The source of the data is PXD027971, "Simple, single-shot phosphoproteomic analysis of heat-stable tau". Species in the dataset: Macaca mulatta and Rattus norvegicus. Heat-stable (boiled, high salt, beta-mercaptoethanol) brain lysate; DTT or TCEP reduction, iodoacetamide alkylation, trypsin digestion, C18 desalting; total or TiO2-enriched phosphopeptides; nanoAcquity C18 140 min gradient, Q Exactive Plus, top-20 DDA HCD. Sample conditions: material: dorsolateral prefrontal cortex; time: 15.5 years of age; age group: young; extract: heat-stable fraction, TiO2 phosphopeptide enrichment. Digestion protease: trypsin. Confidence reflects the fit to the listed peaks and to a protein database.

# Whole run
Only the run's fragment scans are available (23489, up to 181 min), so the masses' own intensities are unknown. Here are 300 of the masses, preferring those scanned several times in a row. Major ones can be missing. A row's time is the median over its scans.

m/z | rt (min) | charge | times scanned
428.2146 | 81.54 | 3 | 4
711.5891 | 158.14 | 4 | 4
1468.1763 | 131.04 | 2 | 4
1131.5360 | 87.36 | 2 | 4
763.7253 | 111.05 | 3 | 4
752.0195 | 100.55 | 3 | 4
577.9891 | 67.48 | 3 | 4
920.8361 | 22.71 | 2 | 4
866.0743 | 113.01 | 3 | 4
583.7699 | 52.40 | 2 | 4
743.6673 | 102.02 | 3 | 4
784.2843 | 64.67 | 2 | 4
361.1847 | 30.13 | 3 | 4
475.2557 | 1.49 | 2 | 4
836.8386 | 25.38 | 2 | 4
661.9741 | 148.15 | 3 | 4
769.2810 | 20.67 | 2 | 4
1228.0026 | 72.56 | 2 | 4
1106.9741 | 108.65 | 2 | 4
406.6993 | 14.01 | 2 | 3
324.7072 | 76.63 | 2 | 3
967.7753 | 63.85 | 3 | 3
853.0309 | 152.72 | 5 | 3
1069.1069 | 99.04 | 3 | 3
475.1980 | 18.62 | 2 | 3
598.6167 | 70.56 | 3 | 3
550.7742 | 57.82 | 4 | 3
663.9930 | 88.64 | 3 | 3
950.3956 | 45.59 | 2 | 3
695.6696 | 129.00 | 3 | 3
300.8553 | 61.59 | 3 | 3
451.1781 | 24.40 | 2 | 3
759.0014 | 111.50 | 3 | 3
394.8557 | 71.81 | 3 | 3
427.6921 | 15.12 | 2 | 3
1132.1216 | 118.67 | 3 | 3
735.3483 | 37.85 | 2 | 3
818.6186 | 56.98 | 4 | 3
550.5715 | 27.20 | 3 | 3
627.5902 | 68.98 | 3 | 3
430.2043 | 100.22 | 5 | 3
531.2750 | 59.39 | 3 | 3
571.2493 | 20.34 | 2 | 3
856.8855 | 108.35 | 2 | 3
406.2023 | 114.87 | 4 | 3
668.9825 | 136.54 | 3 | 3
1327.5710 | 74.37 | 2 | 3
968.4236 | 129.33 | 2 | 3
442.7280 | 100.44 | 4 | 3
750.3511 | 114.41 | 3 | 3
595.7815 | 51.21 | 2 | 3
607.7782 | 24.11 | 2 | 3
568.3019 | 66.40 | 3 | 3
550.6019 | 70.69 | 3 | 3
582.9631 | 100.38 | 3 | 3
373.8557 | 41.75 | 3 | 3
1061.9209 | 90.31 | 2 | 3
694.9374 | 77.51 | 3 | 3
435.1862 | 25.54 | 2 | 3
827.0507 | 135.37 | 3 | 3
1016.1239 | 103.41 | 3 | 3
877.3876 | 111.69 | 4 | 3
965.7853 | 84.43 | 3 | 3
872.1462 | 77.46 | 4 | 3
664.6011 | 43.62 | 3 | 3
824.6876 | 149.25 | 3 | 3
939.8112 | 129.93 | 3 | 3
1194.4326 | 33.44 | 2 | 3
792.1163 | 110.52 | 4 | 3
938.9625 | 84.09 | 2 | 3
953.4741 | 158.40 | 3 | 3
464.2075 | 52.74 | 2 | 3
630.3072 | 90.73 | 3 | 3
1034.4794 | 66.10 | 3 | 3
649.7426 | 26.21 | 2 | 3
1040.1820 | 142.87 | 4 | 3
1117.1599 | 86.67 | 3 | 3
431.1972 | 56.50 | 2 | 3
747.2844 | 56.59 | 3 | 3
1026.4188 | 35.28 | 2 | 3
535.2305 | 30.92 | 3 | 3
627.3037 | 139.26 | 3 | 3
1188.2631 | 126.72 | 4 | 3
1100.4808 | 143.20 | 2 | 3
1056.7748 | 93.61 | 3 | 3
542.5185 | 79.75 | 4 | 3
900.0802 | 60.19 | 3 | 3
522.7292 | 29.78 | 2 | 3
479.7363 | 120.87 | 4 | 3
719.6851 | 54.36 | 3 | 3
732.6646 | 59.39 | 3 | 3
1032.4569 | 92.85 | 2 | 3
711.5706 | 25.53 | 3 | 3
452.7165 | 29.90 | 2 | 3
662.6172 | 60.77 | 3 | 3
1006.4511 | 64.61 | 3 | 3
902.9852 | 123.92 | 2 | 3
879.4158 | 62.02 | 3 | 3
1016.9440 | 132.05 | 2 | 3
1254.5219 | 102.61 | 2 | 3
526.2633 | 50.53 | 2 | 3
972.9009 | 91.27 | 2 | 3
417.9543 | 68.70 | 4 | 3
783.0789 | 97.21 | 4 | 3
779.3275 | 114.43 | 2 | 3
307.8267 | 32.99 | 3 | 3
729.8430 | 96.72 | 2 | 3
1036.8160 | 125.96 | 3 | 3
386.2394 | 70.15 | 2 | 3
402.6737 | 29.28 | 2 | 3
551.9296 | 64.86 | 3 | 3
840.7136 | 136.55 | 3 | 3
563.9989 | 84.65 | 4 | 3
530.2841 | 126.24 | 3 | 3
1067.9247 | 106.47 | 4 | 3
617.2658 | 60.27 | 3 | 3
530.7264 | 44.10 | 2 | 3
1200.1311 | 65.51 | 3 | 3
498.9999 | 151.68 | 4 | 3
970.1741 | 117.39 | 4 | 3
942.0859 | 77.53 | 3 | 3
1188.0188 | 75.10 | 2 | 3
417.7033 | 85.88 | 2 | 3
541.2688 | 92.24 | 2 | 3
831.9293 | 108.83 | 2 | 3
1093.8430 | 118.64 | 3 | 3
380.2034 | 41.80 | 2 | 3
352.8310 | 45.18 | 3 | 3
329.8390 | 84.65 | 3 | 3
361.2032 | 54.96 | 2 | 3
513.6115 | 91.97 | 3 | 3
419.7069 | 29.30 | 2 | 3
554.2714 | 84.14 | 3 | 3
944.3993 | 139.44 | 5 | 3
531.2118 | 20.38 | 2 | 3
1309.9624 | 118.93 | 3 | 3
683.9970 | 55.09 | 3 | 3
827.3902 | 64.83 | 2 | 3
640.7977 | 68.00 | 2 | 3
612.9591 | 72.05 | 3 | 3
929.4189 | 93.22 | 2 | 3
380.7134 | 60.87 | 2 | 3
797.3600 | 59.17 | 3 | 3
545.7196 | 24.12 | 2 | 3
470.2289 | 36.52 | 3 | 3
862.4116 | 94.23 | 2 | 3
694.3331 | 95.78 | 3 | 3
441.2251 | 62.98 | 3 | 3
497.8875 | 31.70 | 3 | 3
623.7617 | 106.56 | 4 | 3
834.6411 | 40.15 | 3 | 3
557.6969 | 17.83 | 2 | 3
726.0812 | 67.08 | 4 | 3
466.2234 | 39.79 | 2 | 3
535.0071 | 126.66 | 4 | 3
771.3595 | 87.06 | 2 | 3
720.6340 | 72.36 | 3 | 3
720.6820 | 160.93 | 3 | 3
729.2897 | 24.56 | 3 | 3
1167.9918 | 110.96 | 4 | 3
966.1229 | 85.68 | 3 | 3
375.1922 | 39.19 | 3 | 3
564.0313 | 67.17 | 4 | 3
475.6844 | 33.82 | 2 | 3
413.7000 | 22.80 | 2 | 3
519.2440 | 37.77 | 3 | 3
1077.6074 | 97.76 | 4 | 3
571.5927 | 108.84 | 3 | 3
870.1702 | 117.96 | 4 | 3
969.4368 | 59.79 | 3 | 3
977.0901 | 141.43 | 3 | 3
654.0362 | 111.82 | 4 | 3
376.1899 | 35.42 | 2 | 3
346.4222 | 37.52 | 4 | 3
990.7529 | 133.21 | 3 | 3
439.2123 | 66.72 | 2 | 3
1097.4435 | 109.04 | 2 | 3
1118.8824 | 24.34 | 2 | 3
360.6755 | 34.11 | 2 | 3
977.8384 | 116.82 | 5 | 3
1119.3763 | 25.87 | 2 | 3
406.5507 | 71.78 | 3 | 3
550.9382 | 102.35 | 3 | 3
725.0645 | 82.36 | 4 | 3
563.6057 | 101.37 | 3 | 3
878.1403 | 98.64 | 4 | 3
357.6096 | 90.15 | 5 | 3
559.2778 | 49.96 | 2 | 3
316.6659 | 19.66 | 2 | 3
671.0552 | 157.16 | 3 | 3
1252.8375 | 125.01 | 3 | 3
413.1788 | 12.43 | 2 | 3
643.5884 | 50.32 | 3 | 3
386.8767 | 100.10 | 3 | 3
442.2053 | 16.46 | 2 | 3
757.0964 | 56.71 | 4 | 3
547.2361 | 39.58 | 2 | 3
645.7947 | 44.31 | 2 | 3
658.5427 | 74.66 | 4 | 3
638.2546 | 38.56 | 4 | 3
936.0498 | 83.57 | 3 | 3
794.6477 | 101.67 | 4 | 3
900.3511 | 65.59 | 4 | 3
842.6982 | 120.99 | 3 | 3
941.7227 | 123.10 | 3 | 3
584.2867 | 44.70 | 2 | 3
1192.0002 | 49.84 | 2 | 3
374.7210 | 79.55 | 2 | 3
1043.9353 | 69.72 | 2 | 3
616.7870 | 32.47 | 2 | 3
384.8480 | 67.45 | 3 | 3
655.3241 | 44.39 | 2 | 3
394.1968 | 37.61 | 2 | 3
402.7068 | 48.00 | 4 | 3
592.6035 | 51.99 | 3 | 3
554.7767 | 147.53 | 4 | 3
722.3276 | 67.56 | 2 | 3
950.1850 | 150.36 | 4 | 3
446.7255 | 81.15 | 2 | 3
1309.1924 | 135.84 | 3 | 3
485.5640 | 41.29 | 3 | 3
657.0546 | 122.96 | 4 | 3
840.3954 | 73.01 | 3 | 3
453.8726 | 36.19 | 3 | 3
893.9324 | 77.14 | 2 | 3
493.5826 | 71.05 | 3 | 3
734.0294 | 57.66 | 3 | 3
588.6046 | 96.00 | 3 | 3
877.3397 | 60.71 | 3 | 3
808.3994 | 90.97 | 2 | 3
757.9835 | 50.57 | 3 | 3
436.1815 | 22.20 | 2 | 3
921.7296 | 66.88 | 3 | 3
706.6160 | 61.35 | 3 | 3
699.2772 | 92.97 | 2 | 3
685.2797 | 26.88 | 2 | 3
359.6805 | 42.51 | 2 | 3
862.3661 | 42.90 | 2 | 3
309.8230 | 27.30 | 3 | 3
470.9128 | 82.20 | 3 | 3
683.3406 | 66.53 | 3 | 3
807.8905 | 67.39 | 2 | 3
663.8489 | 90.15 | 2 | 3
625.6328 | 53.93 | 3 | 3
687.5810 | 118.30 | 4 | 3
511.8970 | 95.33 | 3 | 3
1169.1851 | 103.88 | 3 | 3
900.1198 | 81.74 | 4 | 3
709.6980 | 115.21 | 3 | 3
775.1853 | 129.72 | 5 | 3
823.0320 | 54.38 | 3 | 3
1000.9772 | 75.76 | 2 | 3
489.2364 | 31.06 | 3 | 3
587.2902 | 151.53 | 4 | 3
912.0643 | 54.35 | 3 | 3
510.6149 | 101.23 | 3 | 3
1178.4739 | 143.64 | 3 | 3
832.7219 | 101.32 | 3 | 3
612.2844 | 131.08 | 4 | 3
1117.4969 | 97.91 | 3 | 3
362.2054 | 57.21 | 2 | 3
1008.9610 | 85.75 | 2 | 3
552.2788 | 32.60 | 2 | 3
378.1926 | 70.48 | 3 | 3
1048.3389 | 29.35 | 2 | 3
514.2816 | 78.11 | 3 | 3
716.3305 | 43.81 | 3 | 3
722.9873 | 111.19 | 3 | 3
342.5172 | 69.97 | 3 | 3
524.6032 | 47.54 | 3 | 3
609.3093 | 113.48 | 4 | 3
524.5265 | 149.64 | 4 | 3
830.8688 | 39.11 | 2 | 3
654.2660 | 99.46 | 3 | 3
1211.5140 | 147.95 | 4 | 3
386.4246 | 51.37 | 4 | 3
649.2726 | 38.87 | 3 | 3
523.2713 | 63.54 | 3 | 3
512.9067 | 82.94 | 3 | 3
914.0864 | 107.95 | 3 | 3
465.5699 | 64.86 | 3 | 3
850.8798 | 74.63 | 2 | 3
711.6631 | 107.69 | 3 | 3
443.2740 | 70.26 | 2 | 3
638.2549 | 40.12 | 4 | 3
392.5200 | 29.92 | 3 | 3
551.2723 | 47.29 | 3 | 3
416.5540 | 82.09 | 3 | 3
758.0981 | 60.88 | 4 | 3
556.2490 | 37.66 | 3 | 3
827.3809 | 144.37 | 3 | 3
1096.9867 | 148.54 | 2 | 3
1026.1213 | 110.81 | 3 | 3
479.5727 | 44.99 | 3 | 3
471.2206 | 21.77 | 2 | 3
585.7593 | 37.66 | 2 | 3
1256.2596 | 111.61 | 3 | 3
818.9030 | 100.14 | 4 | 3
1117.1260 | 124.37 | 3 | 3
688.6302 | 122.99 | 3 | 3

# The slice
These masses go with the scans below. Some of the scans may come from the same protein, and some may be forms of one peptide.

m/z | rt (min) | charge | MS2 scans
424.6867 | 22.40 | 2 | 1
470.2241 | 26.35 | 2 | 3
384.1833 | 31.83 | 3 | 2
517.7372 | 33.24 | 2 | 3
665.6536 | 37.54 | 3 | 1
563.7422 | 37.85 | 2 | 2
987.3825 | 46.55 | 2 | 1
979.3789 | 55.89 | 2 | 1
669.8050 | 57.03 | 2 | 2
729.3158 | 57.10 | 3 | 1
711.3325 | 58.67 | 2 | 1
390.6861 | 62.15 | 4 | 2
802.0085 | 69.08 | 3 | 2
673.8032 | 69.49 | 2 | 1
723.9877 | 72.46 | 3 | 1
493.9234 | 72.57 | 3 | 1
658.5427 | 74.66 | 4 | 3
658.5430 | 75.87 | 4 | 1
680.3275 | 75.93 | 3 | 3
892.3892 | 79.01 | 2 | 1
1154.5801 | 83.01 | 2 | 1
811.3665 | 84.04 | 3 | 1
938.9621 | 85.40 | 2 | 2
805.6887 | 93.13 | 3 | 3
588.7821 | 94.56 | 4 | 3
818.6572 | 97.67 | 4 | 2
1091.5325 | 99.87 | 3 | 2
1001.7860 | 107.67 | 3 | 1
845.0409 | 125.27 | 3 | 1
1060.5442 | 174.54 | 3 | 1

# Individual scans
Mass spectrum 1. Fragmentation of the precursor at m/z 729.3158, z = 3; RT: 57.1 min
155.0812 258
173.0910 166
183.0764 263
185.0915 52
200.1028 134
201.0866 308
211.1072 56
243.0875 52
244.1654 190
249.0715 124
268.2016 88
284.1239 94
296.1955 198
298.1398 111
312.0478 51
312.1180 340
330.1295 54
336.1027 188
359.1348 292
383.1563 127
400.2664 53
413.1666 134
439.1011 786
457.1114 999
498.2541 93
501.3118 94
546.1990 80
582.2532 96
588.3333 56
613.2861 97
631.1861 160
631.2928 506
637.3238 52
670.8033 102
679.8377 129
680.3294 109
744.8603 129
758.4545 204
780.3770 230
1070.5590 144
Potential peptides:
1. EAEAQAAM(ox)EANS(ph)EGSLTRPK (prob. 0.85)
From: Complexin-1 (CPLX1, H9FP10)
Interpreted peaks:
mz,ion
244.1654,y2
400.2664,y3
501.3118,y4
758.4545,y7
201.0866,b2
330.1295,b3
1070.5590,y10-H3PO4
744.8603,y14-H3PO4(2+)
780.3770,y15-H3PO4(2+)
183.0764,b2-H2O
312.1180,b3-H2O
383.1563,b4-H2O
582.2532,b6-H2O
173.0910,a2

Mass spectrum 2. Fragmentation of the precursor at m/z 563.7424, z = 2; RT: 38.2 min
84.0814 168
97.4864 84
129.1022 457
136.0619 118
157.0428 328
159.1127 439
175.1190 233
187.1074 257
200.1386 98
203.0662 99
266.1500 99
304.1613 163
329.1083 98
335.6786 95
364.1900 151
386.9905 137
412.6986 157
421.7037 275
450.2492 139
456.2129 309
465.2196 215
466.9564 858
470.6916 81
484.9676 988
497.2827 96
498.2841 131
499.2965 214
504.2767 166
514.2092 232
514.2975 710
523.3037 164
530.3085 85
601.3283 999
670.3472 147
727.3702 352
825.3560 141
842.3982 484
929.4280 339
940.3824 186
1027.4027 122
Potential peptides:
1. SPSSS(ph)SLPER (prob. 0.35)
2. S(ph)PSSSSLPER (prob. 0.30)
3. SPS(ph)SSSLPER (prob. 0.10)
4. SPSS(ph)SSLPER (prob. 0.05)
The fragments leave the site open.
From: Similar to human chromosome 6 open reading frame 132 (C9h6orf132, A0A8I6A9H1, Rattus norvegicus), if the peptide is right
Interpreted peaks (first sequence):
mz,ion
175.1190,y1
304.1613,y2
514.2975,y4
601.3283,y5
670.3472,y6-H3PO4
335.6786,y6-H3PO4(2+)

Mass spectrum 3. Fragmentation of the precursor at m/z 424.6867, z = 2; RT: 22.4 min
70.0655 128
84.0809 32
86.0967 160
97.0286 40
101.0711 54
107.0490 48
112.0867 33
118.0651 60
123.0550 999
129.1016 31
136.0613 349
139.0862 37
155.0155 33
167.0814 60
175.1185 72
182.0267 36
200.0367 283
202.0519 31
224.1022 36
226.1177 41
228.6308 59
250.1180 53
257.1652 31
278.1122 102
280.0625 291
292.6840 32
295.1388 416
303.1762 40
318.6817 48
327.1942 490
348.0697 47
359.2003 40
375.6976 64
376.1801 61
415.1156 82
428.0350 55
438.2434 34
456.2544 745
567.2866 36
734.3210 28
Potential peptides:
1. S(ph)PQPPSR (prob. 0.95)
From: E3 ligase CCCH-type zinc finger domain-containing protein (EGK_13101, G7NPH6)
Interpreted peaks:
mz,ion
175.1185,y1
359.2003,y3
456.2544,y4
228.6308,y4(2+)
438.2434,y4-H2O
567.2866,y5-NH3
167.0814,b2-H3PO4
295.1388,b3-H3PO4
375.6976,precursor-H3PO4(2+)
70.0655,imm. P
101.0711,imm. Q
112.0867,imm. R-NH3

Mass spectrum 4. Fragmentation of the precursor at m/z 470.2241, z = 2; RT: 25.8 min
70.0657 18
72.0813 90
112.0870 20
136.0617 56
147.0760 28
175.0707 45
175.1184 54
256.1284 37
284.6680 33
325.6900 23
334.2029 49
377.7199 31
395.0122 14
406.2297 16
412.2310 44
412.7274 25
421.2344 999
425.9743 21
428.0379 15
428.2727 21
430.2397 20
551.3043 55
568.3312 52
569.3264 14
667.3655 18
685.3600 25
Potential peptides:
1. SSVAS(ph)PRR (prob. 0.99)
From: Microtubule-associated protein (EGK_04746, G7N8T0)
Interpreted peaks:
mz,ion
175.1184,y1
428.2727,y3
175.0707,b2
568.3312,y5-H3PO4
284.6680,y5-H3PO4(2+)
334.2029,y6-H3PO4(2+)
377.7199,y7-H3PO4(2+)
256.1284,b3-H2O
667.3655,b7-H3PO4
147.0760,a2
421.2344,precursor-H3PO4(2+)
70.0657,imm. P
72.0813,imm. V
112.0870,imm. R-NH3

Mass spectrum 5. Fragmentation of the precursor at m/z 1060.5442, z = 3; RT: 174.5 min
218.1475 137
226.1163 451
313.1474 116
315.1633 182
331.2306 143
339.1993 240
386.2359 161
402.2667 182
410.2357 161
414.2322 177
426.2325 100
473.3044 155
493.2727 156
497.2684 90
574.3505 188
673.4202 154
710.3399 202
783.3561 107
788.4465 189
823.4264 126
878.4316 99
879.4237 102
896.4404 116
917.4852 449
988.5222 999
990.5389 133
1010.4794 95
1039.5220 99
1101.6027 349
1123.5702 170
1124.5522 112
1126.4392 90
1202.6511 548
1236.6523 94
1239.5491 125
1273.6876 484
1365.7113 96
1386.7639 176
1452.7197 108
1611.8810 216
Potential peptides:
1. LSNVSSS(ph)GSINLLESPQLATLAEDVTAALAK (prob. 0.25)
2. LSNVSS(ph)SGSINLLESPQLATLAEDVTAALAK (prob. 0.25)
3. LSNVSSSGS(ph)INLLESPQLATLAEDVTAALAK (prob. 0.25)
4. LSNVS(ph)SSGSINLLESPQLATLAEDVTAALAK (prob. 0.15)
The fragments leave the site open.
From: Microtubule-associated protein (EGK_04746, G7N8T0)
Interpreted peaks (first sequence):
mz,ion
218.1475,y2
331.2306,y3
402.2667,y4
473.3044,y5
574.3505,y6
673.4202,y7
788.4465,y8
917.4852,y9
988.5222,y10
1101.6027,y11
1202.6511,y12
1273.6876,y13
1386.7639,y14
1611.8810,y16
315.1633,b3
414.2322,b4
1239.5491,b12
386.2359,a4
226.1163,internal-PQ
313.1474,internal-SPQ
339.1993,internal-PQL
410.2357,internal-PQLA
426.2325,internal-SPQL

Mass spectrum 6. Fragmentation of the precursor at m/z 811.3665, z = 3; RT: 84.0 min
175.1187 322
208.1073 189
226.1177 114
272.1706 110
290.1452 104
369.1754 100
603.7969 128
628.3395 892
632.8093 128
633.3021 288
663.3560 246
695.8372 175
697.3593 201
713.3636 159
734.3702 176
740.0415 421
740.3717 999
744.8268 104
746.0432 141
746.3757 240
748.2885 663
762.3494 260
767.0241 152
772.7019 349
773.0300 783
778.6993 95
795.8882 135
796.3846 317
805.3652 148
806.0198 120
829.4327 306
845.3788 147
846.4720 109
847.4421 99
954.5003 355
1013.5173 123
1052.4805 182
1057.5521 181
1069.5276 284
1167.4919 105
Potential peptides:
1. QPGLRQPS(ph)PSHDGSLS(ph)PLQDR (prob. 0.85)
From: Protein phosphatase 1 regulatory subunit 14 (PPP1R14A, F6XFX8)
Interpreted peaks:
mz,ion
175.1187,y1
290.1452,y2
628.3395,y5
1052.4805,y9
1167.4919,y10
744.8268,y13(2+)
226.1177,b2
697.3593,y6-H3PO4
954.5003,y9-H3PO4
1069.5276,y10-H3PO4
603.7969,y11-H3PO4(2+)
695.8372,y13-H3PO4(2+)
208.1073,b2-H2O
663.3560,b6-NH3
778.6993,precursor-H3PO4(3+)
805.3652,precursor-H2O(3+)

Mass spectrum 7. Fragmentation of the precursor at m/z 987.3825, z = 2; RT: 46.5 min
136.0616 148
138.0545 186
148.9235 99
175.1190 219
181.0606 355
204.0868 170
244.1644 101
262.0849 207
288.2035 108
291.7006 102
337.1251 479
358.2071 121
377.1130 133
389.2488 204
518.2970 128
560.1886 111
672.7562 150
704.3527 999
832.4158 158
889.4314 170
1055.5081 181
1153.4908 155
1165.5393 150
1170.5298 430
Potential peptides:
1. NM(ox)DGGSQDS(ph)PGQGEETLR (prob. 0.99)
From: Serine/threonine-protein kinase LMTK2 (LMTK2, H9Z6F5)
Interpreted peaks:
mz,ion
175.1190,y1
288.2035,y2
389.2488,y3
518.2970,y4
704.3527,y6
832.4158,y7
889.4314,y8
1153.4908,y10
262.0849,b2
377.1130,b3
1055.5081,y10-H3PO4
1170.5298,y11-H3PO4

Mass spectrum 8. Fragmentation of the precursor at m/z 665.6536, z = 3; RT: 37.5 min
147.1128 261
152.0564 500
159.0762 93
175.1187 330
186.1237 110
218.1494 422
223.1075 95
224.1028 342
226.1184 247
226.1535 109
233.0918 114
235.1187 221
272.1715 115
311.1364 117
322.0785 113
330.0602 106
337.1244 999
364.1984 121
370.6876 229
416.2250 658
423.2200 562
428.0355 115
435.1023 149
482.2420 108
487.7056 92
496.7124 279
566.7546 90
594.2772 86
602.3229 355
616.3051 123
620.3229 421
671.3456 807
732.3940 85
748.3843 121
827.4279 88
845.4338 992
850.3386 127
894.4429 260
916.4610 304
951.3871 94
Potential peptides:
1. SASS(ph)PKPDTKAPQATTEAK (prob. 0.75)
2. SAS(ph)SPKPDTKAPQATTEAK (prob. 0.15)
3. S(ph)ASSPKPDTKAPQATTEAK (prob. 0.05)
The fragments leave the site open.
From: BM88 antigen (EGK_05829, A0A8J8Y4J7)
Interpreted peaks (first sequence):
mz,ion
147.1128,y1
218.1494,y2
620.3229,y6
748.3843,y7
845.4338,y8
423.2200,y8(2+)
916.4610,y9
159.0762,b2
850.3386,b8
951.3871,b9
602.3229,y6-H2O
827.4279,y8-H2O
566.7546,b11-H2O(2+)

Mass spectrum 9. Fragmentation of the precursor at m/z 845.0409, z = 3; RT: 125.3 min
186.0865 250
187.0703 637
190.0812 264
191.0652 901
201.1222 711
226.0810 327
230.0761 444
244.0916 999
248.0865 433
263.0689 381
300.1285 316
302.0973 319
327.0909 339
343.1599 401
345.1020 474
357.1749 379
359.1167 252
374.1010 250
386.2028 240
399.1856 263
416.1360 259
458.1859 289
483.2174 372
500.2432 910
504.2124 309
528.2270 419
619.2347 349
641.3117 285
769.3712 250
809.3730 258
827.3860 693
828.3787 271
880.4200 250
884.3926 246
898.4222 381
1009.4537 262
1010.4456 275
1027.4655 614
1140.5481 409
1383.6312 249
Potential peptides:
1. SLGQNPTEAELQDM(ox)INEVDADGNG (prob. 0.90)
From: Calmodulin-1 (Calm1, P0DP29, Rattus norvegicus)
Interpreted peaks:
mz,ion
190.0812,y2
201.1222,b2
386.2028,b4
500.2432,b5
827.3860,b8
898.4222,b9
1027.4655,b10
1140.5481,b11
1383.6312,b13
230.0761,y3-NH3
345.1020,y4-NH3
416.1360,y5-NH3
483.2174,b5-NH3
809.3730,b8-H2O
880.4200,b9-H2O
1009.4537,b10-H2O
1010.4456,b10-NH3
186.0865,internal-GQ
187.0703,internal-DA
244.0916,internal-QD
263.0689,internal-DM(ox)
300.1285,internal-GQN
302.0973,internal-DAD
343.1599,internal-NEV
357.1749,internal-LQD
359.1167,internal-DADG
399.1856,internal-PTEA
458.1859,internal-NEVD
504.2124,internal-LQDM(ox)
528.2270,internal-PTEAE
641.3117,internal-PTEAEL

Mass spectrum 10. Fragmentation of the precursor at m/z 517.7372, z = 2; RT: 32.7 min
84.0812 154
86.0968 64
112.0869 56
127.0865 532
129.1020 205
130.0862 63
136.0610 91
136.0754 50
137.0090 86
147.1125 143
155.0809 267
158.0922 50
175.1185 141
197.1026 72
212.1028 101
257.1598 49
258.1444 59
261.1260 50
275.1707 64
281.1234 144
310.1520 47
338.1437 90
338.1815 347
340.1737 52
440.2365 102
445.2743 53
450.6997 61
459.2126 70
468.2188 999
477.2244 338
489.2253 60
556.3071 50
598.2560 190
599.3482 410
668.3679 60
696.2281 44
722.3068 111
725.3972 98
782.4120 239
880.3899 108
Potential peptides:
1. GPGGS(ph)PGGLQK (prob. 0.99)
From: Protein phosphatase 1 regulatory subunit 14 (PPP1R14A, F6XFX8)
Interpreted peaks:
mz,ion
147.1125,y1
275.1707,y2
445.2743,y4
599.3482,y6
880.3899,y9
489.2253,y10(2+)
155.0809,b2
212.1028,b3
129.1020,y1-H2O
130.0862,y1-NH3
257.1598,y2-H2O
258.1444,y2-NH3
668.3679,y7-H3PO4
725.3972,y8-H3PO4
782.4120,y9-H3PO4
440.2365,y10-H3PO4(2+)
338.1437,b5-H3PO4
127.0865,a2
84.0812,imm. K-NH3
86.0968,imm. L/I

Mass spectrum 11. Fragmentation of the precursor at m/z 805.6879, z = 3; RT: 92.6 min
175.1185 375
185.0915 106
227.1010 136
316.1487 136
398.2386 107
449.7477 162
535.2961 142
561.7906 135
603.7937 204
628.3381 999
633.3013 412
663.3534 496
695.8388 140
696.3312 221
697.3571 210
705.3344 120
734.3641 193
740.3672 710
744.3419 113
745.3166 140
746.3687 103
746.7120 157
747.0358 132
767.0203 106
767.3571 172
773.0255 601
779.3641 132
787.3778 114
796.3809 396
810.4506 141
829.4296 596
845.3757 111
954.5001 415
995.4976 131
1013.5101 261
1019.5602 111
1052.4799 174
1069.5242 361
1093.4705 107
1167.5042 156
Against scan 6, the neutral mass is about 17.04 Da lighter. The peaks in common include that scan's y1, y5, y9 and y10.
Potential peptides:
1. (pyro)-QPGLRQPS(ph)PSHDGSLS(ph)PLQDR (prob. 0.98)
From: Protein phosphatase 1 regulatory subunit 14 (PPP1R14A, F6XFX8)
Interpreted peaks:
mz,ion
175.1185,y1
628.3381,y5
1052.4799,y9
1167.5042,y10
535.2961,b5
663.3534,b6
697.3571,y6-H3PO4
810.4506,y7-H3PO4
954.5001,y9-H3PO4
1069.5242,y10-H3PO4
603.7937,y11-H3PO4(2+)
695.8388,y13-H3PO4(2+)
829.4296,b8-H3PO4
1013.5101,b10-H3PO4
1093.4705,b10-H2O
633.3013,b12-H3PO4(2+)
705.3344,b14-H3PO4(2+)
745.3166,b14-H2O(2+)
845.3757,b16-H3PO4(2+)
773.0255,precursor-H3PO4(3+)
185.0915,internal-PS

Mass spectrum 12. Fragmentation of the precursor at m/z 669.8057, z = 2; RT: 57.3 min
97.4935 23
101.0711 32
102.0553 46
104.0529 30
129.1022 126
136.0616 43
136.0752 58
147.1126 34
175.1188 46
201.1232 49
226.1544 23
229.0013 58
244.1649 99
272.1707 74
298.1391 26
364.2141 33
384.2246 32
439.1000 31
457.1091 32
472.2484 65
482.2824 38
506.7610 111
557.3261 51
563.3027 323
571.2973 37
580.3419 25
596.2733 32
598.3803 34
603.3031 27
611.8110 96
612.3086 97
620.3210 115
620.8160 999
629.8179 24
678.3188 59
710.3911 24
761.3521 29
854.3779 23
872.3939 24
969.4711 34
Potential peptides: no peptide assigned

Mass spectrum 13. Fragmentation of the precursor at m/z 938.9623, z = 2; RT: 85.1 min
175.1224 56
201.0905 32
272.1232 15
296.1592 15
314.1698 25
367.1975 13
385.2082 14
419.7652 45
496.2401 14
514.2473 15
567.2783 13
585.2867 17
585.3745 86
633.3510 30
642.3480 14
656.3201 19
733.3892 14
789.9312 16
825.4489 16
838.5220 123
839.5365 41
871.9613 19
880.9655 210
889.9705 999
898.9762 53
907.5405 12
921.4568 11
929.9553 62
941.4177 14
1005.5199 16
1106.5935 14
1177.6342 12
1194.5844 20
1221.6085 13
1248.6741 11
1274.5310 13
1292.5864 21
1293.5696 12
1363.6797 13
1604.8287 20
Potential peptides:
1. EALAEAASES(ph)PRPTLVR (prob. 0.99)
From: Na(+)/H(+) exchange regulatory cofactor NHE-RF1 (NHERF1, F6TPX1)
Interpreted peaks:
mz,ion
175.1224,y1
585.3745,y5
838.5220,y7
1005.5199,y8
1221.6085,y10
1363.6797,y12
201.0905,b2
314.1698,b3
385.2082,b4
514.2473,b5
585.2867,b6
656.3201,b7
907.5405,y8-H3PO4
633.3510,y12-H3PO4(2+)
733.3892,y14-H3PO4(2+)
789.9312,y15-H3PO4(2+)
825.4489,y16-H3PO4(2+)
296.1592,b3-H2O
367.1975,b4-H2O
496.2401,b5-H2O
567.2783,b6-H2O
941.4177,b10-H3PO4
1194.5844,b12-H3PO4
1274.5310,b12-H2O
1604.8287,b16-H3PO4
889.9705,precursor-H3PO4(2+)
929.9553,precursor-H2O(2+)
272.1232,internal-AEA

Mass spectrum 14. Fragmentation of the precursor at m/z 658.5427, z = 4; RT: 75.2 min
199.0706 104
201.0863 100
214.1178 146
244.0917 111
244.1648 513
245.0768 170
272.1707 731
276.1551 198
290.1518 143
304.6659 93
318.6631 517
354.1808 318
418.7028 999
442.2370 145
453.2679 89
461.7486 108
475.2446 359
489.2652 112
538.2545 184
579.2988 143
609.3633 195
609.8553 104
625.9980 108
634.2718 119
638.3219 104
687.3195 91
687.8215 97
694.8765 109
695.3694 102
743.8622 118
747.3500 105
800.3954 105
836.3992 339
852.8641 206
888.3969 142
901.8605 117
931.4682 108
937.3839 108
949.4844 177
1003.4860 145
Potential peptides:
1. ARVDHGAEIITQS(ph)PGRSS(ph)VAS(ph)PR (prob. 0.40)
2. ARVDHGAEIITQS(ph)PGRS(ph)SVAS(ph)PR (prob. 0.35)
3. ARVDHGAEIIT(ph)QSPGRSS(ph)VAS(ph)PR (prob. 0.05)
4. ARVDHGAEIIT(ph)QSPGRS(ph)SVAS(ph)PR (prob. 0.05)
The fragments leave the site open.
From: Microtubule-associated protein (EGK_04746, G7N8T0)
Interpreted peaks (first sequence):
mz,ion
272.1707,y2
442.2370,b4
579.2988,b5
290.1518,b5(2+)
318.6631,b6(2+)
354.1808,b7(2+)
836.3992,b8
418.7028,b8(2+)
949.4844,b9
475.2446,b9(2+)
538.2545,b15(3+)
931.4682,b9-H2O
201.0863,internal-AE

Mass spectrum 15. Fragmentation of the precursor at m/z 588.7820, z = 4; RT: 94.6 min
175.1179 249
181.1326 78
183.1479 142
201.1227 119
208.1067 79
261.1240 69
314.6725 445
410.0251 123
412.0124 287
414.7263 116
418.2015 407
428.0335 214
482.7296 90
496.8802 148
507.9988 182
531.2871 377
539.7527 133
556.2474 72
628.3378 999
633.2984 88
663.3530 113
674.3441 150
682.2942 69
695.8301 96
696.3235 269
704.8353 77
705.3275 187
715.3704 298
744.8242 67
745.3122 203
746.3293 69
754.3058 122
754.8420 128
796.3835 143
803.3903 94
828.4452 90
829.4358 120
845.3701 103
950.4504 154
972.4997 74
Potential peptides:
1. QPGLRQPS(ph)PSHDGSLSPLQDR (prob. 0.50)
2. QPGLRQPSPS(ph)HDGSLSPLQDR (prob. 0.35)
The fragments leave the site open.
From: Protein phosphatase 1 regulatory subunit 14 (PPP1R14A, F6XFX8)
Interpreted peaks (first sequence):
mz,ion
175.1179,y1
418.2015,y3
531.2871,y4
628.3378,y5
314.6725,y5(2+)
715.3704,y6
828.4452,y7
414.7263,y7(2+)
972.4997,y9
704.8353,y13(2+)
633.2984,b11(2+)
695.8301,y13-H2O(2+)
696.3235,y13-NH3(2+)
208.1067,b2-H2O
663.3530,b6-NH3
556.2474,b10-NH3(2+)
682.2942,b12-NH3(2+)
754.3058,b14-NH3(2+)
201.1227,internal-SL

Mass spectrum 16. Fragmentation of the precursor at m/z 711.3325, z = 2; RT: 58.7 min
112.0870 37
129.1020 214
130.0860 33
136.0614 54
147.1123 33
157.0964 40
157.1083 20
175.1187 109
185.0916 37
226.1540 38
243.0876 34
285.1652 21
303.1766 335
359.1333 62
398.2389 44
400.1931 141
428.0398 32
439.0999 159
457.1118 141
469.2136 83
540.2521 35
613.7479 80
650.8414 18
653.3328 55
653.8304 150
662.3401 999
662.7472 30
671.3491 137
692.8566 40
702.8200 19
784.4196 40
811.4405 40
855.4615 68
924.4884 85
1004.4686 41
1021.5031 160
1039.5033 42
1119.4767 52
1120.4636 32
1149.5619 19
Potential peptides:
1. RQDS(ph)AGPVLDGAR (prob. 0.99)
From: Cingulin like 1 (CGNL1, A0A5F8AGC0)
Interpreted peaks:
mz,ion
175.1187,y1
303.1766,y3
784.4196,y8
855.4615,y9
285.1652,b2
400.1931,b3
1119.4767,b10
157.1083,y1-H2O
924.4884,y10-H3PO4
1039.5033,y11-H3PO4
1120.4636,y11-NH3
469.2136,b4-H3PO4
540.2521,b5-H3PO4
1021.5031,b10-H3PO4
1149.5619,b12-H3PO4
662.3401,precursor-H3PO4(2+)
702.8200,precursor-NH3(2+)
112.0870,imm. R-NH3

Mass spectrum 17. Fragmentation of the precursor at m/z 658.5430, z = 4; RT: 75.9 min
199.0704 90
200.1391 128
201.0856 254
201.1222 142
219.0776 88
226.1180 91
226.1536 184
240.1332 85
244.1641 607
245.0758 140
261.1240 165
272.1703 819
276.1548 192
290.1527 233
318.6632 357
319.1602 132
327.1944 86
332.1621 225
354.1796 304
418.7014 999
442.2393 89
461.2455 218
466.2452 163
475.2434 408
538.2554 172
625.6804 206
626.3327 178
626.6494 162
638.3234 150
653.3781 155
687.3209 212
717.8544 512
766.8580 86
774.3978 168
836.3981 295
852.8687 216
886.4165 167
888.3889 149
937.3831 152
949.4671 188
Potential peptides:
1. ARVDHGAEIITQS(ph)PGRSS(ph)VAS(ph)PR (prob. 0.35)
2. ARVDHGAEIITQS(ph)PGRS(ph)SVAS(ph)PR (prob. 0.35)
3. ARVDHGAEIIT(ph)QSPGRSS(ph)VAS(ph)PR (prob. 0.05)
4. ARVDHGAEIIT(ph)QSPGRS(ph)SVAS(ph)PR (prob. 0.05)
The fragments leave the site open.
From: Microtubule-associated protein (EGK_04746, G7N8T0), if the peptide is right
Interpreted peaks (first sequence):
mz,ion
272.1703,y2
442.2393,b4
290.1527,b5(2+)
318.6632,b6(2+)
354.1796,b7(2+)
836.3981,b8
418.7014,b8(2+)
475.2434,b9(2+)
538.2554,b15(3+)
201.0856,internal-AE

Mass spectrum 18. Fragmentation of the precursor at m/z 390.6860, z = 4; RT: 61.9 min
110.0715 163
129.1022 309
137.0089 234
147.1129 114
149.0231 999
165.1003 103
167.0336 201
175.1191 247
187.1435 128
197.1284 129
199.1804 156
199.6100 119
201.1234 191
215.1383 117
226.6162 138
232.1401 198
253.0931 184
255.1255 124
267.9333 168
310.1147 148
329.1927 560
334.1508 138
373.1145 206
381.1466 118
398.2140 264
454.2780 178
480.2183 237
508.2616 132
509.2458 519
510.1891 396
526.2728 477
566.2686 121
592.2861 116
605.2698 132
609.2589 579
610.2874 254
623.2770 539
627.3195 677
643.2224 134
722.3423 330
Potential peptides:
1. VDHGAEIITQS(ph)PGR (prob. 0.99)
From: Microtubule-associated protein (EGK_04746, G7N8T0)
Interpreted peaks:
mz,ion
175.1191,y1
232.1401,y2
329.1927,y3
165.1003,y3(2+)
480.2183,b5
609.2589,b6
722.3423,b7
398.2140,y4-H3PO4
199.6100,y4-H3PO4(2+)
526.2728,y5-H3PO4
627.3195,y6-H3PO4
334.1508,b3-H2O
310.1147,internal-DHG
110.0715,imm. H

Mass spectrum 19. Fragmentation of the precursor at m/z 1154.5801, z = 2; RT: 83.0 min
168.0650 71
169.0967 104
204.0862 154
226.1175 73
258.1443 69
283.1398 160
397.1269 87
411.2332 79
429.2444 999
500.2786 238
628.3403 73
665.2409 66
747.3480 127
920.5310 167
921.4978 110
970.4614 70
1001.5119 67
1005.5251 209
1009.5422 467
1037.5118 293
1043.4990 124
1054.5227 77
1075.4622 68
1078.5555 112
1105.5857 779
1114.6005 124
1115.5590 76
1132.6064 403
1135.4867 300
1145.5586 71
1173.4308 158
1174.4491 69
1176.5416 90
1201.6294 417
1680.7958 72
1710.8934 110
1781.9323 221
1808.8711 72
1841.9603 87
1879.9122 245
Potential peptides:
1. SLPAPVAQRPDS(ph)PGGGLQAPGQK (prob. 0.90)
From: Hyaluronan binding protein 4 (HABP4, A0A5F7ZB11)
Interpreted peaks:
mz,ion
429.2444,y4
500.2786,y5
628.3403,y6
1009.5422,y11
1176.5416,y12
970.4614,y19(2+)
1054.5227,y21(2+)
920.5310,b9
1132.6064,b11
1680.7958,b17
1808.8711,b18
1879.9122,b19
258.1443,y2-NH3
411.2332,y4-H2O
1078.5555,y12-H3PO4
1841.9603,y19-H3PO4
921.4978,y19-H3PO4(2+)
1005.5251,y21-H3PO4(2+)
1114.6005,b11-H2O
1201.6294,b12-H3PO4
747.3480,b15-NH3(2+)
1710.8934,b18-H3PO4
1781.9323,b19-H3PO4
1105.5857,precursor-H3PO4(2+)
1145.5586,precursor-H2O(2+)
169.0967,internal-PA
226.1175,internal-APG
283.1398,internal-PGQ

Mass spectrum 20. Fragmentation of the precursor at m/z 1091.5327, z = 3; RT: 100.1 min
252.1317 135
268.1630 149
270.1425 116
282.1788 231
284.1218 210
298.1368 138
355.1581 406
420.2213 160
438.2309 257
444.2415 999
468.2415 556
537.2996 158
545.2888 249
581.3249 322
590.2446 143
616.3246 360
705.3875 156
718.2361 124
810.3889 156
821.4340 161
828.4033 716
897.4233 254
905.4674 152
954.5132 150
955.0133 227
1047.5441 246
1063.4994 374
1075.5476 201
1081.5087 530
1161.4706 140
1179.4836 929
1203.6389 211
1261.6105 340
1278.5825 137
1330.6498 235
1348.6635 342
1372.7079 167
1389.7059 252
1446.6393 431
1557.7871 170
Potential peptides:
1. ADPALLNN(deam)HSNLKPAPTAPAVPSS(ph)PDATPEAK (prob. 0.45)
2. ADPALLN(deam)NHSNLKPAPTAPAVPSS(ph)PDATPEAK (prob. 0.25)
3. ADPALLNNHSN(deam)LKPAPTAPAVPSS(ph)PDATPEAK (prob. 0.15)
From: BM88 antigen (EGK_05829, A0A8J8Y4J7)
Interpreted peaks (first sequence):
mz,ion
444.2415,y4
545.2888,y5
616.3246,y6
828.4033,y8
1179.4836,y11
590.2446,y11(2+)
1446.6393,y14
284.1218,b3
355.1581,b4
468.2415,b5
581.3249,b6
810.3889,b8
1261.6105,b12
1389.7059,b13
1557.7871,b15
1047.5441,b21(2+)
897.4233,y9-H3PO4
1081.5087,y11-H3PO4
1161.4706,y11-H2O
1348.6635,y14-H3PO4
252.1317,internal-APT-H2O
268.1630,internal-PAV
270.1425,internal-APT
282.1788,internal-PAL
298.1368,internal-PEA
438.2309,internal-PAPTA
537.2996,internal-PTAPAV

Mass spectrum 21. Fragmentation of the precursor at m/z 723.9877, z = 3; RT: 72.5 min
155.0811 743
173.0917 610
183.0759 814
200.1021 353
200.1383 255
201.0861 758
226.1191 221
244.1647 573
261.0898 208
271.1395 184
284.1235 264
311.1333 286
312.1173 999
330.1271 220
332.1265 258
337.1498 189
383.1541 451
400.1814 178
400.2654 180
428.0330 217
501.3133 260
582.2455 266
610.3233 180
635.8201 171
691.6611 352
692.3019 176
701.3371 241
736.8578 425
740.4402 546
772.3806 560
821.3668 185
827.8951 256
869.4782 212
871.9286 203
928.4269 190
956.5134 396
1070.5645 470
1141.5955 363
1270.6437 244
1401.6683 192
Compared with scan 1, this peptide measures about 15.98 Da lighter. The peaks in common include scan 1's b2, b3, y2, y3 and y4.
Potential peptides:
1. EAEAQAAMEANSEGS(ph)LTRPK (prob. 0.95)
From: Complexin-1 (CPLX1, H9FP10)
Interpreted peaks:
mz,ion
244.1647,y2
400.2654,y3
501.3133,y4
821.3668,y15(2+)
201.0861,b2
330.1271,b3
740.4402,y7-H3PO4
869.4782,y8-H3PO4
956.5134,y9-H3PO4
1070.5645,y10-H3PO4
1141.5955,y11-H3PO4
1270.6437,y12-H3PO4
635.8201,y12-H3PO4(2+)
1401.6683,y13-H3PO4
701.3371,y13-H3PO4(2+)
736.8578,y14-H3PO4(2+)
772.3806,y15-H3PO4(2+)
871.9286,y17-H3PO4(2+)
183.0759,b2-H2O
312.1173,b3-H2O
383.1541,b4-H2O
582.2455,b6-H2O
173.0917,a2
200.1021,internal-AQ
261.0898,internal-ME
271.1395,internal-AQA
332.1265,internal-AME
400.1814,internal-AEAQ

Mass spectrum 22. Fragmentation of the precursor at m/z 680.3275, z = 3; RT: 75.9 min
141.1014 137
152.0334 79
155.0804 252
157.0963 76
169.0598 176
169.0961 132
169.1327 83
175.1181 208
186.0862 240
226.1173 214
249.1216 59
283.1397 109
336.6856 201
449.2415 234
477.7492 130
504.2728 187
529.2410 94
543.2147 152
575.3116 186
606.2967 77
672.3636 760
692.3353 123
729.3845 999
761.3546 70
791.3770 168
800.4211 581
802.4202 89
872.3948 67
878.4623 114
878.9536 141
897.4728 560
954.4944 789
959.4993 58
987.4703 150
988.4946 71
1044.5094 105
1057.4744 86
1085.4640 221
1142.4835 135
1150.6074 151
Potential peptides:
1. GQGTLQHS(ph)PVGPAGPASIER (prob. 0.80)
2. GQGT(ph)LQHSPVGPAGPASIER (prob. 0.20)
The fragments leave the site open.
From: Cleavage stimulation factor subunit 2 (CSTF2, A0A1D5QYY1)
Interpreted peaks (first sequence):
mz,ion
175.1181,y1
504.2728,y4
575.3116,y5
672.3636,y6
336.6856,y6(2+)
729.3845,y7
800.4211,y8
897.4728,y9
449.2415,y9(2+)
954.4944,y10
477.7492,y10(2+)
1150.6074,y12
186.0862,b2
1085.4640,b10
1142.4835,b11
878.4623,y18-H3PO4(2+)
169.0598,b2-NH3
791.3770,b8-H3PO4
1044.5094,b11-H3PO4
1057.4744,a10
141.1014,internal-PA-CO
155.0804,internal-GP
157.0963,internal-VG
169.0961,internal-PA
226.1173,internal-GPA
283.1397,internal-GPAG

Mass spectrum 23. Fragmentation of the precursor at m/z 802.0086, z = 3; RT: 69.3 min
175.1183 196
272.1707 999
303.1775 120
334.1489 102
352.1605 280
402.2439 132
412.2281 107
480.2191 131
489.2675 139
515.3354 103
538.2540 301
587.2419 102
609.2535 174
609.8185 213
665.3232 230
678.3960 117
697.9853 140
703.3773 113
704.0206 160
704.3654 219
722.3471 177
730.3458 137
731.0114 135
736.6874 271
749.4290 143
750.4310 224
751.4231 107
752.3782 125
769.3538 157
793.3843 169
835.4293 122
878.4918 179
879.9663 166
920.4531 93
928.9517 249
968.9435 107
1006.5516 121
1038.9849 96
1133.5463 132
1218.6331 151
Potential peptides:
1. VDHGAEIITQS(ph)PGRS(ph)SVAS(ph)PR (prob. 0.45)
2. VDHGAEIITQS(ph)PGRSS(ph)VAS(ph)PR (prob. 0.40)
The fragments leave the site open.
From: Microtubule-associated protein (EGK_04746, G7N8T0), if the peptide is right
Interpreted peaks (first sequence):
mz,ion
175.1183,y1
272.1707,y2
587.2419,y10(2+)
352.1605,b3
480.2191,b5
722.3471,b7
835.4293,b8
412.2281,y4-H3PO4
538.2540,y10-H3PO4(2+)
334.1489,b3-H2O
1133.5463,b11-H3PO4
769.3538,precursor-H3PO4(3+)

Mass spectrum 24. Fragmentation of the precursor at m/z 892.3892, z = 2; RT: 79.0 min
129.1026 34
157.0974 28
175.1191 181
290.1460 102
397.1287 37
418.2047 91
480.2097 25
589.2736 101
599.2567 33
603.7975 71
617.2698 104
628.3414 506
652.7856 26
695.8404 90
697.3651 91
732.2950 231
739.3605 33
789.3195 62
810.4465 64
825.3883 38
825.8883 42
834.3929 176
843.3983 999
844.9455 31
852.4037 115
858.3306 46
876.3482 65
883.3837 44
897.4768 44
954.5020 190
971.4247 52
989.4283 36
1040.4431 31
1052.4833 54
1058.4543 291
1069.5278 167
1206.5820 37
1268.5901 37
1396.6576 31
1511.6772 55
Relative to scan 11, this peptide measures about 631.28 Da lighter. The peaks in common include scan 11's y1, y5 and y9.
Potential peptides:
1. (pyro)-QPSPSHDGSLS(ph)PLQDR (prob. 0.99)
From: Protein phosphatase 1 regulatory subunit 14 (PPP1R14A, F6XFX8)
Interpreted peaks:
mz,ion
175.1191,y1
290.1460,y2
418.2047,y3
628.3414,y5
1052.4833,y9
652.7856,y11(2+)
480.2097,b5
617.2698,b6
732.2950,b7
789.3195,b8
876.3482,b9
989.4283,b10
697.3651,y6-H3PO4
810.4465,y7-H3PO4
897.4768,y8-H3PO4
954.5020,y9-H3PO4
1069.5278,y10-H3PO4
1206.5820,y11-H3PO4
603.7975,y11-H3PO4(2+)
695.8404,y13-H3PO4(2+)
739.3605,y14-H3PO4(2+)
599.2567,b6-H2O
858.3306,b9-H2O
971.4247,b10-H2O
1058.4543,b11-H3PO4
1268.5901,b13-H3PO4
1396.6576,b14-H3PO4
1511.6772,b15-H3PO4
589.2736,a6
843.3983,precursor-H3PO4(2+)
883.3837,precursor-H2O(2+)

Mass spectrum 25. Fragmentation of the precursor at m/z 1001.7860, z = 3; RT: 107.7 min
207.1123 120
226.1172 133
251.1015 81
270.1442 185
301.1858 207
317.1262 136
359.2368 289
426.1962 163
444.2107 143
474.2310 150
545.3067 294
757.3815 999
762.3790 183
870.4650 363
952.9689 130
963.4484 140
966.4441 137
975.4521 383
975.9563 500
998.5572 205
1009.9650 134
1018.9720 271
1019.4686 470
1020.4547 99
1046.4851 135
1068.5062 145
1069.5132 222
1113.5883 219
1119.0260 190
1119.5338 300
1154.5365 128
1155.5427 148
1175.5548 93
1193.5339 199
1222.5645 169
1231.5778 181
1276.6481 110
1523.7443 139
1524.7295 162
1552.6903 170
Potential peptides:
1. LSSSS(ph)PGATVSPSSSDAEYDKLPDADLAR (prob. 0.45)
2. LS(ph)SSSPGATVSPSSSDAEYDKLPDADLAR (prob. 0.15)
3. LSS(ph)SSPGATVSPSSSDAEYDKLPDADLAR (prob. 0.15)
4. LSSS(ph)SPGATVSPSSSDAEYDKLPDADLAR (prob. 0.10)
The fragments leave the site open.
From: Nuclear receptor coactivator 7 (NCOA7, F6ZLP1)
Interpreted peaks (first sequence):
mz,ion
359.2368,y3
545.3067,y5
757.3815,y7
870.4650,y8
998.5572,y9
1113.5883,y10
1276.6481,y11
975.4521,y18(2+)
1018.9720,y19(2+)
1068.5062,y20(2+)
1119.0260,y21(2+)
1154.5365,y22(2+)
1231.5778,y24(2+)
966.4441,y18-H2O(2+)
1009.9650,y19-H2O(2+)
1222.5645,y24-H2O(2+)
270.1442,b3-H2O
444.2107,b5-H3PO4
226.1172,internal-PGA
975.9563,y18(2+)+i
1019.4686,y19(2+)+i
1119.5338,y21(2+)+i

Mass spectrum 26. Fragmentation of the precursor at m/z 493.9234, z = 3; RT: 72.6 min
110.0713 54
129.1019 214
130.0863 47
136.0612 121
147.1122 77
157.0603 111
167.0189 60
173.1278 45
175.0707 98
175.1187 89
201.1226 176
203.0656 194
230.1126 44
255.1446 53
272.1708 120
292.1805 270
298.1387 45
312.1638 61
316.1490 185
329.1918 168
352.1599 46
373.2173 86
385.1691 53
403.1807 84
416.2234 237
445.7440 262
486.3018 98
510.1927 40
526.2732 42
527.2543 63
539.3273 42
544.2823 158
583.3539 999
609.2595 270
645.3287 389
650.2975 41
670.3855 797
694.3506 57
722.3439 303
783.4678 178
Compared with scan 18, the neutral mass is about 79.97 Da lighter. Recurring here: scan 18's b6, b7, y1 and y3.
Potential peptides:
1. VDHGAEIITQSPGR (prob. 0.99)
From: Microtubule-associated protein (EGK_04746, G7N8T0)
Interpreted peaks:
mz,ion
175.1187,y1
329.1918,y3
416.2234,y4
544.2823,y5
645.3287,y6
352.1599,b3
609.2595,b6
722.3439,b7
312.1638,y3-NH3
526.2732,y5-H2O
527.2543,y5-NH3
694.3506,a7
110.0713,imm. H
Probable co-eluting peptide: SDISPLTPR [z=2] - b2 203.0656, y2 272.1708, b3 316.1490, y3 373.2173, b4 403.1807, y4 486.3018, y5 583.3539, y6 670.3855, y7 783.4678

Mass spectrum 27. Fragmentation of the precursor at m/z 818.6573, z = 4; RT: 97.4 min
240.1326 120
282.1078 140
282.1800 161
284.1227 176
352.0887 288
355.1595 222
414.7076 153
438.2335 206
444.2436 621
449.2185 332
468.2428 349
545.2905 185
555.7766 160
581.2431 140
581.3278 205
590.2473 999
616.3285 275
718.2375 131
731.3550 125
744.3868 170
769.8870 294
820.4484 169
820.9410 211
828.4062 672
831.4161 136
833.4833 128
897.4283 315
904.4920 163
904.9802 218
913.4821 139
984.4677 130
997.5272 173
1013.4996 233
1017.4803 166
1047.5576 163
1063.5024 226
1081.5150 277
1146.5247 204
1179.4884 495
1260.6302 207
Potential peptides:
1. ADPALLNNHSNLKPAPTAPAVPSS(ph)PDATPEAK (prob. 0.90)
From: BM88 antigen (EGK_05829, A0A8J8Y4J7)
Interpreted peaks:
mz,ion
444.2436,y4
545.2905,y5
616.3285,y6
731.3550,y7
828.4062,y8
414.7076,y8(2+)
1179.4884,y11
590.2473,y11(2+)
284.1227,b3
355.1595,b4
468.2428,b5
581.3278,b6
1260.6302,b12
913.4821,b18(2+)
997.5272,b20(2+)
897.4283,y9-H3PO4
449.2185,y9-H3PO4(2+)
984.4677,y10-H3PO4
1081.5150,y11-H3PO4
581.2431,y11-H2O(2+)
240.1326,internal-APA
282.1800,internal-PAL
352.0887,internal-PSS(ph)
438.2335,internal-PAPTA

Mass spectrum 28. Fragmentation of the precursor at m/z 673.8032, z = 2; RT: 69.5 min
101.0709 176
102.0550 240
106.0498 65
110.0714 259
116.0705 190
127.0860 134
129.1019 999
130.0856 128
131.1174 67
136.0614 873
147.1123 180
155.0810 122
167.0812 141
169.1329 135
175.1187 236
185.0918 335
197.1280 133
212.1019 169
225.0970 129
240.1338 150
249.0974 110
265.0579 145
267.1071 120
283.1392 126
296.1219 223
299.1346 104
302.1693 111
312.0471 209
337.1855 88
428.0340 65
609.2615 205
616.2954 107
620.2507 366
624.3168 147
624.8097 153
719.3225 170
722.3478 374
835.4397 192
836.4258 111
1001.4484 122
Compared with scan 18, this peptide measures about 213.12 Da lighter. Shared peaks include scan 18's b6 and b7. Shifted by that mass: scan 18's y3 to 116.0705 (y1 here).
Potential peptides:
1. VDHGAEIITQS(ph)P (prob. 0.85)
From: Microtubule-associated protein (EGK_04746, G7N8T0)
Interpreted peaks:
mz,ion
116.0705,y1
609.2615,b6
722.3478,b7
835.4397,b8
185.0918,y2-H3PO4
265.0579,y2-H2O
624.8097,precursor-H3PO4(2+)
101.0709,imm. Q
102.0550,imm. E
110.0714,imm. H

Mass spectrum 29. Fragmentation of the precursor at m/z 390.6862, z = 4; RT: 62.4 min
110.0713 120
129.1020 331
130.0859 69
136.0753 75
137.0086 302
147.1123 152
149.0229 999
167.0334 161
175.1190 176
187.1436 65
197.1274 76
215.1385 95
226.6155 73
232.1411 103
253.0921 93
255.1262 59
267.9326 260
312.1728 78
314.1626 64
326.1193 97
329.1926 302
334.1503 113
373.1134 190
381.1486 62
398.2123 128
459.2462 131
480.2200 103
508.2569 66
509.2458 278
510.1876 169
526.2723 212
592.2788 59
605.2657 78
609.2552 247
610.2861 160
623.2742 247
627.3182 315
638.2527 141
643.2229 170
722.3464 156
The same precursor as scan 18. Recurring here: scan 18's b5, b7, y1, y2 and y3.
Potential peptides:
1. VDHGAEIITQS(ph)PGR (prob. 0.98)
From: Microtubule-associated protein (EGK_04746, G7N8T0)
Interpreted peaks:
mz,ion
175.1190,y1
232.1411,y2
329.1926,y3
480.2200,b5
722.3464,b7
398.2123,y4-H3PO4
526.2723,y5-H3PO4
627.3182,y6-H3PO4
314.1626,y6-H3PO4(2+)
334.1503,b3-H2O
381.1486,internal-DHGA
110.0713,imm. H

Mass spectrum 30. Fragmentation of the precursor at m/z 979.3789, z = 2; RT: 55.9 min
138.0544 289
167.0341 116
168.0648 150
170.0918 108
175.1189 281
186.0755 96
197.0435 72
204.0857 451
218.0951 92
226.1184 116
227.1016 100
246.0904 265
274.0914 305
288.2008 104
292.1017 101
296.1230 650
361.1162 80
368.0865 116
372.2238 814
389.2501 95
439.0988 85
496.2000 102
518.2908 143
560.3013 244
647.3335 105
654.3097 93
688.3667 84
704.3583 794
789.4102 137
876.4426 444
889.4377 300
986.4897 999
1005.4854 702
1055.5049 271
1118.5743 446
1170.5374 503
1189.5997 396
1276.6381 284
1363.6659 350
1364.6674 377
Compared with scan 7, the neutral mass is about 16.01 Da lighter. The peaks in common include that scan's y1, y2, y3, y4, y6 and y8.
Potential peptides:
1. NMDGGSQDS(ph)PGQGEETLR (prob. 0.99)
From: Serine/threonine-protein kinase LMTK2 (LMTK2, H9Z6F5)
Interpreted peaks:
mz,ion
175.1189,y1
288.2008,y2
389.2501,y3
518.2908,y4
647.3335,y5
704.3583,y6
889.4377,y8
986.4897,y9
246.0904,b2
361.1162,b3
372.2238,y3-NH3
1055.5049,y10-H3PO4
1170.5374,y11-H3PO4
218.0951,a2

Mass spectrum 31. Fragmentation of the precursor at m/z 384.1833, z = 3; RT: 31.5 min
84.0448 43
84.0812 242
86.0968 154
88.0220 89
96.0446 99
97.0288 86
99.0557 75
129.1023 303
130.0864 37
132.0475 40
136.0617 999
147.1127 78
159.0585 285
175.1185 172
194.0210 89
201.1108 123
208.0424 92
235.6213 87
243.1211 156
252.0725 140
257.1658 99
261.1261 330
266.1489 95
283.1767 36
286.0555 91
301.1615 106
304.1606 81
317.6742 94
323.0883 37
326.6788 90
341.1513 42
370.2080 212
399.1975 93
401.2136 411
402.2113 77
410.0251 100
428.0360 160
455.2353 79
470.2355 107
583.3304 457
Potential peptides:
1. GSRPGKS(ph)PER (prob. 0.99)
From: Nuclear receptor corepressor 1 (EGK_08239, G7NJ06)
Interpreted peaks:
mz,ion
175.1185,y1
304.1606,y2
401.2136,y3
201.1108,y3(2+)
301.1615,b3
455.2353,b5
583.3304,b6
470.2355,y4-H3PO4
235.6213,y4-H3PO4(2+)
326.6788,b7-H3PO4(2+)
283.1767,internal-PGK
84.0448,imm. E-H2O
84.0812,imm. K-NH3

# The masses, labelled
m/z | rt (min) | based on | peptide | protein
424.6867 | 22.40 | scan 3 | S(ph)PQPPSR | E3 ligase CCCH-type zinc finger domain-containing protein (G7NPH6)
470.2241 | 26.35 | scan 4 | SSVAS(ph)PRR | Microtubule-associated protein (G7N8T0)
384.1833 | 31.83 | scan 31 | GSRPGKS(ph)PER | Nuclear receptor corepressor 1 (G7NJ06)
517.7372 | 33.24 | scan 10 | GPGGS(ph)PGGLQK | PPP1R14A
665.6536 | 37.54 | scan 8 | SASS(ph)PKPDTKAPQATTEAK (site uncertain) | BM88 antigen (A0A8J8Y4J7)
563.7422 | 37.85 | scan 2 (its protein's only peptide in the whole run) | SPSSS(ph)SLPER (only a guess) | C9h6orf132, if the peptide is right (rests on one peptide)
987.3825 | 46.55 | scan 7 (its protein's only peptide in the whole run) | NM(ox)DGGSQDS(ph)PGQGEETLR | LMTK2 (rests on one peptide)
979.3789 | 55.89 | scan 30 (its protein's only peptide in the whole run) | NMDGGSQDS(ph)PGQGEETLR | LMTK2 (rests on one peptide)
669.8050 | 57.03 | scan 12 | no label | -
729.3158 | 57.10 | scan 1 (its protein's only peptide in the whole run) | EAEAQAAM(ox)EANS(ph)EGSLTRPK | CPLX1 (rests on one peptide)
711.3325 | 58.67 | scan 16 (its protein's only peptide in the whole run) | RQDS(ph)AGPVLDGAR | CGNL1 (rests on one peptide)
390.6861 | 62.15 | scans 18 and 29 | VDHGAEIITQS(ph)PGR | Microtubule-associated protein (G7N8T0)
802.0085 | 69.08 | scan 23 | VDHGAEIITQS(ph)PGRS(ph)SVAS(ph)PR (only a guess) | Microtubule-associated protein (G7N8T0), if the peptide is right
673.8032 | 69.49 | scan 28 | VDHGAEIITQS(ph)P | Microtubule-associated protein (G7N8T0)
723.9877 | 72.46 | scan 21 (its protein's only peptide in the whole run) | EAEAQAAMEANSEGS(ph)LTRPK | CPLX1 (rests on one peptide)
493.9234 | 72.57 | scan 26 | VDHGAEIITQSPGR | Microtubule-associated protein (G7N8T0)
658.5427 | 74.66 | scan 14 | ARVDHGAEIITQS(ph)PGRSS(ph)VAS(ph)PR (site uncertain) | Microtubule-associated protein (G7N8T0)
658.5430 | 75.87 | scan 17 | ARVDHGAEIITQS(ph)PGRSS(ph)VAS(ph)PR (only a guess) | Microtubule-associated protein (G7N8T0), if the peptide is right
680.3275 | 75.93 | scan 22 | GQGTLQHS(ph)PVGPAGPASIER (site uncertain) | CSTF2
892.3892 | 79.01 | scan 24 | (pyro)-QPSPSHDGSLS(ph)PLQDR | PPP1R14A
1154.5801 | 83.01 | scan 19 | SLPAPVAQRPDS(ph)PGGGLQAPGQK | HABP4
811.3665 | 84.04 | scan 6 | QPGLRQPS(ph)PSHDGSLS(ph)PLQDR | PPP1R14A
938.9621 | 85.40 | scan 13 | EALAEAASES(ph)PRPTLVR | NHERF1
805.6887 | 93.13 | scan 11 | (pyro)-QPGLRQPS(ph)PSHDGSLS(ph)PLQDR | PPP1R14A
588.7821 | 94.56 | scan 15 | QPGLRQPS(ph)PSHDGSLSPLQDR (site uncertain) | PPP1R14A
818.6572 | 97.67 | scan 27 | ADPALLNNHSNLKPAPTAPAVPSS(ph)PDATPEAK | BM88 antigen (A0A8J8Y4J7)
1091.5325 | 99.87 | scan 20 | ADPALLNN(deam)HSNLKPAPTAPAVPSS(ph)PDATPEAK (uncertain) | BM88 antigen (A0A8J8Y4J7)
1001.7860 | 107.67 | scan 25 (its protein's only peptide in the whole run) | LSSSS(ph)PGATVSPSSSDAEYDKLPDADLAR (site uncertain) | NCOA7 (rests on one peptide)
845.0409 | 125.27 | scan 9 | SLGQNPTEAELQDM(ox)INEVDADGNG | Calm1
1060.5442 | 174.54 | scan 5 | LSNVSSS(ph)GSINLLESPQLATLAEDVTAALAK (site uncertain) | Microtubule-associated protein (G7N8T0)

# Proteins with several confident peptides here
- Scans 4, 5, 14, 18, 26, 28 and 29: 5 peptides of Microtubule-associated protein (EGK_04746, G7N8T0). These scans cover residues 1770-1824 of its 1827 residues. Scans 17 and 23 may belong here too.
- Scans 6, 10, 11, 15 and 24: 3 peptides of Protein phosphatase 1 regulatory subunit 14 (PPP1R14A, F6XFX8). These scans cover residues 22-32 and 121-141 of its 147 residues.
- Scans 8, 20 and 27: 2 peptides of BM88 antigen (EGK_05829, A0A8J8Y4J7). These scans cover residues 7-25 and 67-98 of its 152 residues.